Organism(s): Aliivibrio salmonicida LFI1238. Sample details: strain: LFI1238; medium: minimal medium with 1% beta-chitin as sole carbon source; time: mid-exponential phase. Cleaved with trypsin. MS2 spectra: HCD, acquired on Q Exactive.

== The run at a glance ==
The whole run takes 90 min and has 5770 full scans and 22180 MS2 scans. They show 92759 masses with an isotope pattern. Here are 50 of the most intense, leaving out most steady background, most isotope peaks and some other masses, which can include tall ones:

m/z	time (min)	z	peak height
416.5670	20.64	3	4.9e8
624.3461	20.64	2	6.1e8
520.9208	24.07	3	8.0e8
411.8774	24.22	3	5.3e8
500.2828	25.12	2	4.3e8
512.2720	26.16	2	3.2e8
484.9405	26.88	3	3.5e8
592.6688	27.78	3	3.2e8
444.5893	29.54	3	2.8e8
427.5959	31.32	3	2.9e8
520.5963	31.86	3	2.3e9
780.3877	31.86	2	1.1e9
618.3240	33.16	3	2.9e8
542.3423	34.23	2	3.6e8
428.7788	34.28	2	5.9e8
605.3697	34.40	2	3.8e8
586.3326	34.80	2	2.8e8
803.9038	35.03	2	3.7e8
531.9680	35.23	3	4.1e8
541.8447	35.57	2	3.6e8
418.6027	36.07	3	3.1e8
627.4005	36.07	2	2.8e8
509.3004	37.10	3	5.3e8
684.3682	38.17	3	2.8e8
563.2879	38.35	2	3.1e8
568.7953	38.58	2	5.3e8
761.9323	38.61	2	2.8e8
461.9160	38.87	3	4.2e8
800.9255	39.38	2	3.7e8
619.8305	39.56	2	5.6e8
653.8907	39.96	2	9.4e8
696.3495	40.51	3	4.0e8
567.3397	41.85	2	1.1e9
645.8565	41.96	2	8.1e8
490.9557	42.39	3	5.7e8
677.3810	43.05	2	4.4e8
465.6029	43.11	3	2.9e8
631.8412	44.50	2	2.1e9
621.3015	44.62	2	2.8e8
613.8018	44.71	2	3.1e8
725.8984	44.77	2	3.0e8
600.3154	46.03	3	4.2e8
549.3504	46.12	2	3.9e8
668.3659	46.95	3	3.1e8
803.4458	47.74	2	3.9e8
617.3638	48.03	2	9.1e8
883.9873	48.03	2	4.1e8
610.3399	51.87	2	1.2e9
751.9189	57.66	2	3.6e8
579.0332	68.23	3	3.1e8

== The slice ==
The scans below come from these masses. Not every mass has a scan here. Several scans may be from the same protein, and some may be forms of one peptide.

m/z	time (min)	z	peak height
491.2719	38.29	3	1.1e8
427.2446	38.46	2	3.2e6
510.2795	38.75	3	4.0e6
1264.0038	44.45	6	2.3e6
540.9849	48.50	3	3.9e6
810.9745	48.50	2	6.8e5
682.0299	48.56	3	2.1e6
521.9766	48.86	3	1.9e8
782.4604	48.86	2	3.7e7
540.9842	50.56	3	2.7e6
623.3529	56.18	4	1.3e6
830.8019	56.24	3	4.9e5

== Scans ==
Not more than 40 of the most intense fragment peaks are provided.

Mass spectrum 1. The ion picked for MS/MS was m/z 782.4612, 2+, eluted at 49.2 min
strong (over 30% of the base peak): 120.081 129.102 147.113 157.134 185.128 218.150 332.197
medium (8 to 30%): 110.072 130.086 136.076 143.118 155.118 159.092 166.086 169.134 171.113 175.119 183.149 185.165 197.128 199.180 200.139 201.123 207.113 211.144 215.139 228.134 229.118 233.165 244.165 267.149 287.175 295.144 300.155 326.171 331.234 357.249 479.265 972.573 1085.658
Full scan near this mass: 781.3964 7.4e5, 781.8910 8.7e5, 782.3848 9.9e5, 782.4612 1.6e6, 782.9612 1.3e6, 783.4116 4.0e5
Candidates:
1. ALFFIDKDLAVLAK: very high, 99%
Source protein: Ferritin (ftnA, B6EGR6)
Assignments: 120.08 = Imm-F; 129.10 = y1-18; 130.09 = y1-17; 143.12 = internal AV-28; 147.11 = y1; 157.13 = a2; 171.11 = internal AV; 185.13 = b2; 200.14 = y2-18; 201.12 = y2-17; 218.15 = y2; 229.12 = internal ID; 267.15 = internal FF-28; 295.14 = internal FF; 300.16 = internal DLA; 331.23 = y3; 332.20 = b3; 479.27 = b4; 972.57 = y9; 1085.66 = y10

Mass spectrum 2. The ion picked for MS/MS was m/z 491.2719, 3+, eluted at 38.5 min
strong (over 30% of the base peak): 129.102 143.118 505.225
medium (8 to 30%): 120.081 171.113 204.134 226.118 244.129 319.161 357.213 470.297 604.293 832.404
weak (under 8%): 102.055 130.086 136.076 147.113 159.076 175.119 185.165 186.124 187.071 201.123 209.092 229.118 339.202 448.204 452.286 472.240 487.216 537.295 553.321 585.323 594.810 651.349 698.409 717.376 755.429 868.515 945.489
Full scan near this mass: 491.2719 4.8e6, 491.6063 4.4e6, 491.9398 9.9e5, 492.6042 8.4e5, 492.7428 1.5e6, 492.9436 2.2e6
Candidates:
1. GILDKIDLVGEDGK: very high, 99%
Source protein: Ferritin (ftnA, B6EGR6)
Assignments: 102.06 = Imm-E; 129.10 = y1-18; 130.09 = y1-17; 143.12 = a2; 147.11 = y1; 159.08 = internal GE-28; 171.11 = b2; 186.12 = y2-18; 187.07 = internal GE; 201.12 = internal LD-28; 204.13 = y2; 229.12 = internal LD; 244.13 = internal DK; 319.16 = y3; 357.21 = internal LDK; 448.20 = y4; 470.30 = internal ILDK; 472.24 = internal DKID; 487.22 = y5-18; 505.23 = y5; 537.30 = y10^2; 594.81 = y11^2; 604.29 = y6; 651.35 = y12^2; 717.38 = y7; 755.43 = b7; 832.40 = y8; 868.52 = b8; 945.49 = y9

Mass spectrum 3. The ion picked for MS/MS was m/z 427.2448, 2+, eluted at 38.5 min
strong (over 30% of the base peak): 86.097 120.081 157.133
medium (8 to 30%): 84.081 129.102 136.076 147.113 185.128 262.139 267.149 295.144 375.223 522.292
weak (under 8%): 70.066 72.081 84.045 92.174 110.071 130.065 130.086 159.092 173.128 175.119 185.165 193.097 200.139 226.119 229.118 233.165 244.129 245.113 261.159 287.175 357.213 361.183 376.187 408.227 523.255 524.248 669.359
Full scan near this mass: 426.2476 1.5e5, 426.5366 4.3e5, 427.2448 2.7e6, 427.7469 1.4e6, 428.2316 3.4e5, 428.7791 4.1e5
Relative to scan 1, the neutral mass is about 710.43 Da lighter. The peaks in common include that scan's b2 and y1. Shifted by that mass: scan 1's y9 to 262.14 (y2 here), y10 to 375.22 (y3 here).
Candidates:
1. ALFFIDK: very high, 99%
Source protein: Ferritin (ftnA, B6EGR6)
Assignments: 84.08 = Imm-K-17; 86.10 = Imm-L/I; 120.08 = Imm-F; 129.10 = y1-18; 130.09 = y1-17; 147.11 = y1; 157.13 = a2; 185.13 = b2; 229.12 = internal ID; 233.17 = internal LF-28; 244.13 = y2-18; 245.11 = y2-17; 261.16 = internal LF; 262.14 = y2; 267.15 = internal FF-28; 295.14 = internal FF; 357.21 = y3-18; 375.22 = y3; 376.19 = internal FID; 408.23 = internal LFF; 522.29 = y4; 523.26 = internal FFID; 669.36 = y5

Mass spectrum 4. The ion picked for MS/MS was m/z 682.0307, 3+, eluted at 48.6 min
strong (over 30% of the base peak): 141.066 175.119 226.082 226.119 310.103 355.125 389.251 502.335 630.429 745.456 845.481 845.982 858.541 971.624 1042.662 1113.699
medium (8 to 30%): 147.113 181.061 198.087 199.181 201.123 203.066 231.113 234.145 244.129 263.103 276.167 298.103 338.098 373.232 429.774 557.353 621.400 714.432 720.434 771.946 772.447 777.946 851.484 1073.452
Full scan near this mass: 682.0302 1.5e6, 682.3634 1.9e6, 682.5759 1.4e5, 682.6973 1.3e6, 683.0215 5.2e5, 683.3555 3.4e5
Candidates: none found

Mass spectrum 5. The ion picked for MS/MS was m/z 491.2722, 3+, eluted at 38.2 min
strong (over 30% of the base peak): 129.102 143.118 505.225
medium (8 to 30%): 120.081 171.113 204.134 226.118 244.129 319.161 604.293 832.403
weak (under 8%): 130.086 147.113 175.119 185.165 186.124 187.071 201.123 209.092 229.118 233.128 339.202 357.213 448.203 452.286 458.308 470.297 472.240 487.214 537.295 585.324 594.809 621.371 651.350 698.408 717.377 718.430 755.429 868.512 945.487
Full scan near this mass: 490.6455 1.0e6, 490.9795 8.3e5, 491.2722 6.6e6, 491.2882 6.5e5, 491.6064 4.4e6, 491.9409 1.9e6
Same precursor as scan 2 and at about the same time. Recurring here: that scan's y5, y6, y7, y8, y9, y10^2, y11^2 and y12^2.
Candidates:
1. GILDKIDLVGEDGK: very high, 99%
Source protein: Ferritin (ftnA, B6EGR6)
Assignments: 129.10 = y1-18; 130.09 = y1-17; 143.12 = a2; 147.11 = y1; 171.11 = b2; 186.12 = y2-18; 187.07 = internal GE; 201.12 = internal LD-28; 204.13 = y2; 229.12 = internal LD; 244.13 = internal DK; 319.16 = y3; 357.21 = internal LDK; 448.20 = y4; 470.30 = internal ILDK; 472.24 = internal DKID; 487.21 = y5-18; 505.23 = y5; 537.30 = y10^2; 594.81 = y11^2; 604.29 = y6; 651.35 = y12^2; 717.38 = y7; 755.43 = b7; 832.40 = y8; 868.51 = b8; 945.49 = y9

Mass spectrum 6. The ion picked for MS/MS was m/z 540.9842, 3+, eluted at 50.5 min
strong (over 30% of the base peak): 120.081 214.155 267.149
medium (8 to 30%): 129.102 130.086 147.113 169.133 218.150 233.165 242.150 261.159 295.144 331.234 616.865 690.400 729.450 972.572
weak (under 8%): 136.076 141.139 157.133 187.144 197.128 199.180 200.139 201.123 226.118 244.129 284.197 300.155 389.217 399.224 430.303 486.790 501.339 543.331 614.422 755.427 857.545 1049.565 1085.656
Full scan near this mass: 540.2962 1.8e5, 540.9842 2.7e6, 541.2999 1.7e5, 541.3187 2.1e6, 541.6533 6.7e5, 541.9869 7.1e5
Compared with scan 1, this peptide measures about 57.02 Da heavier. Recurring here: scan 1's y1, y2, y3, y9 and y10. Moved by the same mass: scan 1's b2 to 242.15, b3 to 389.22.
Candidates:
1. (+57.02)-ALFFIDKDLAVLAK: moderate, 65%
Source protein: Ferritin (ftnA, B6EGR6), if the peptide is right
Assignments: 120.08 = Imm-F; 129.10 = y1-18; 130.09 = y1-17; 147.11 = y1; 200.14 = y2-18; 201.12 = y2-17; 214.16 = a2; 218.15 = y2; 233.17 = internal LF-28; 242.15 = b2; 244.13 = internal DK; 261.16 = internal LF; 267.15 = internal FF-28; 284.20 = internal LAV; 295.14 = internal FF; 300.16 = internal DLA; 331.23 = y3; 389.22 = b3; 399.22 = internal DLAV; 430.30 = y4; 486.79 = y9^2; 501.34 = y5; 543.33 = y10^2; 614.42 = y6; 616.87 = y11^2; 690.40 = y12^2; 729.45 = y7; 857.55 = y8; 972.57 = y9; 1085.66 = y10

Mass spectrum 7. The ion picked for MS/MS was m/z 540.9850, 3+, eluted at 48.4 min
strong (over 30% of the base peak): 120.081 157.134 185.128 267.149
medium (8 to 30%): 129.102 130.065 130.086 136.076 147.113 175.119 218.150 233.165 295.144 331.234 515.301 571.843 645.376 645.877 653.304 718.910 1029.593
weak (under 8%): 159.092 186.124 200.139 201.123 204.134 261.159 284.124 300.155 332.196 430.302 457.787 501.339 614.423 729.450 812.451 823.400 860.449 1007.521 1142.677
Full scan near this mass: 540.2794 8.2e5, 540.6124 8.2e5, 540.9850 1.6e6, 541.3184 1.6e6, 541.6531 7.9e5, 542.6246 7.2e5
Against scan 1, this peptide measures about 57.03 Da heavier. Shared peaks include scan 1's b2, b3, y1, y2 and y3. Shifted by that mass: that scan's y9 to 1029.59, y10 to 1142.68.
Candidates:
1. ALFFIDK(+57.02)DLAVLAK: high, 90%
Source protein: Ferritin (ftnA, B6EGR6)
Assignments: 120.08 = Imm-F; 129.10 = y1-18; 130.09 = y1-17; 147.11 = y1; 157.13 = a2; 185.13 = b2; 200.14 = y2-18; 201.12 = y2-17; 218.15 = y2; 233.17 = internal LF-28; 261.16 = internal LF; 267.15 = internal FF-28; 295.14 = internal FF; 300.16 = internal DLA; 331.23 = y3; 332.20 = b3; 430.30 = y4; 457.79 = y8^2; 501.34 = y5; 515.30 = y9^2; 571.84 = y10^2; 614.42 = y6; 645.38 = y11^2; 645.88 = y11^2 13C; 718.91 = y12^2; 729.45 = y7; 1007.52 = b8; 1029.59 = y9; 1142.68 = y10

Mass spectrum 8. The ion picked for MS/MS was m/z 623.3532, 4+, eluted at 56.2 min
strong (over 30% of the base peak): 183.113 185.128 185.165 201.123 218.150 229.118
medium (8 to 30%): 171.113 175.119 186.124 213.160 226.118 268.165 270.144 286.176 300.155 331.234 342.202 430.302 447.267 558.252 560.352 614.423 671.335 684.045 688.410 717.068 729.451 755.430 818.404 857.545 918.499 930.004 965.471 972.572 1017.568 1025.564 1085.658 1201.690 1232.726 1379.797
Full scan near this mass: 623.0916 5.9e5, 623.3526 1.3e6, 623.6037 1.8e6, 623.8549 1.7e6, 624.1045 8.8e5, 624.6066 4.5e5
Relative to scan 7, this peptide measures about 869.45 Da heavier. The peaks in common include scan 7's y2, y3, y4, y6 and y7.
Candidates:
1. IDLVGEDGKALFFIDKDLAVLAK: very high, 99%
Source protein: Ferritin (ftnA, B6EGR6)
Assignments: 171.11 = internal AV; 185.13 = internal AL; 185.17 = internal LV-28; 186.12 = internal GK; 201.12 = a2; 213.16 = internal LV; 218.15 = y2; 229.12 = b2; 300.16 = internal DLA; 331.23 = y3; 342.20 = b3; 430.30 = y4; 614.42 = y6; 684.05 = y19^3; 717.07 = y20^3; 729.45 = y7; 857.55 = y8; 972.57 = y9; 1025.56 = y19^2; 1085.66 = y10; 1232.73 = y11; 1379.80 = y12

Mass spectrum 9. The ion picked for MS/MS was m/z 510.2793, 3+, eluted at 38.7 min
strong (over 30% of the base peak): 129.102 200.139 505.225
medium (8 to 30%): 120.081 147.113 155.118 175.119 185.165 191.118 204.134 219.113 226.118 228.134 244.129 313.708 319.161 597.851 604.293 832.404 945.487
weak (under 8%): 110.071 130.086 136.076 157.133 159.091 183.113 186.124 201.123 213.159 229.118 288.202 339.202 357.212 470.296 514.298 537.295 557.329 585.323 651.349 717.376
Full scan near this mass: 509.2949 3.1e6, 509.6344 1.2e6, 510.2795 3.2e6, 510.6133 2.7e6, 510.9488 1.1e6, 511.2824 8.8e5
Relative to scan 5, this peptide measures about 57.02 Da heavier. The peaks in common include scan 5's y3, y5, y6, y7, y8, y9, y10^2 and y12^2. Moved by the same mass: scan 5's b2 to 228.13.
Candidates:
1. (+57.02)-GILDKIDLVGEDGK: moderate, 70%
Source protein: Ferritin (ftnA, B6EGR6), if the peptide is right
Assignments: 129.10 = y1-18; 130.09 = y1-17; 147.11 = y1; 185.17 = internal LV-28; 186.12 = y2-18; 200.14 = a2; 201.12 = internal LD-28; 204.13 = y2; 213.16 = internal LV; 228.13 = b2; 229.12 = internal LD; 244.13 = internal DK; 319.16 = y3; 357.21 = internal LDK; 470.30 = internal ILDK; 505.23 = y5; 537.30 = y10^2; 604.29 = y6; 651.35 = y12^2; 717.38 = y7; 832.40 = y8; 945.49 = y9

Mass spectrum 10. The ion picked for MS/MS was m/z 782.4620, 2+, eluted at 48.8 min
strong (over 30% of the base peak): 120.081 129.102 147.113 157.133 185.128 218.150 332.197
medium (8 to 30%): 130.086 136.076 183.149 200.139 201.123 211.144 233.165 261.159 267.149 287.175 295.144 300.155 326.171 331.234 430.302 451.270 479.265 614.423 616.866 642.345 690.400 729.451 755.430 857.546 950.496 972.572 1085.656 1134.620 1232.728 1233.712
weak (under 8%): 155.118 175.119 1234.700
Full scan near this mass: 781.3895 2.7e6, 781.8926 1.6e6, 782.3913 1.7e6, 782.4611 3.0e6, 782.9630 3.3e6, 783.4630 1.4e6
Same precursor as scan 1 and at about the same time. Recurring here: that scan's b2, b3, b4, y1, y2, y3, y9 and y10.
Candidates:
1. ALFFIDKDLAVLAK: very high, 99%
Source protein: Ferritin (ftnA, B6EGR6)
Assignments: 120.08 = Imm-F; 129.10 = y1-18; 130.09 = y1-17; 147.11 = y1; 157.13 = a2; 185.13 = b2; 200.14 = y2-18; 201.12 = y2-17; 218.15 = y2; 233.17 = internal LF-28; 261.16 = internal LF; 267.15 = internal FF-28; 295.14 = internal FF; 300.16 = internal DLA; 331.23 = y3; 332.20 = b3; 430.30 = y4; 451.27 = a4; 479.27 = b4; 614.42 = y6; 616.87 = y11^2; 690.40 = y12^2; 729.45 = y7; 857.55 = y8; 950.50 = b8; 972.57 = y9; 1085.66 = y10; 1134.62 = b10; 1232.73 = y11

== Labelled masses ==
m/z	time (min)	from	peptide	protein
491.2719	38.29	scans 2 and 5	GILDKIDLVGEDGK	ftnA
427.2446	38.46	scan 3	ALFFIDK	ftnA
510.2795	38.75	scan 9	(+57.02)-GILDKIDLVGEDGK (uncertain)	ftnA, if the peptide is right
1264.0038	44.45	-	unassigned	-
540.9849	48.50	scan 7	ALFFIDK(+57.02)DLAVLAK	ftnA
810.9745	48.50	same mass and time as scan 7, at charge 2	ALFFIDK(+57.02)DLAVLAK	ftnA
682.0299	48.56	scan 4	unassigned	-
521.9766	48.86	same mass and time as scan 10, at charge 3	ALFFIDKDLAVLAK	ftnA
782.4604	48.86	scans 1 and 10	ALFFIDKDLAVLAK	ftnA
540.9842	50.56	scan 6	(+57.02)-ALFFIDKDLAVLAK (uncertain)	ftnA, if the peptide is right
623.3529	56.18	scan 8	IDLVGEDGKALFFIDKDLAVLAK	ftnA
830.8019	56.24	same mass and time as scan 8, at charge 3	IDLVGEDGKALFFIDKDLAVLAK	ftnA

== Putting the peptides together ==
- Scans 1, 2, 3, 5, 7, 8 and 10: 4 peptides of Ferritin (ftnA, B6EGR6). These scans cover residues 136-163 of its 175 residues. Scans 6 and 9 may belong here too.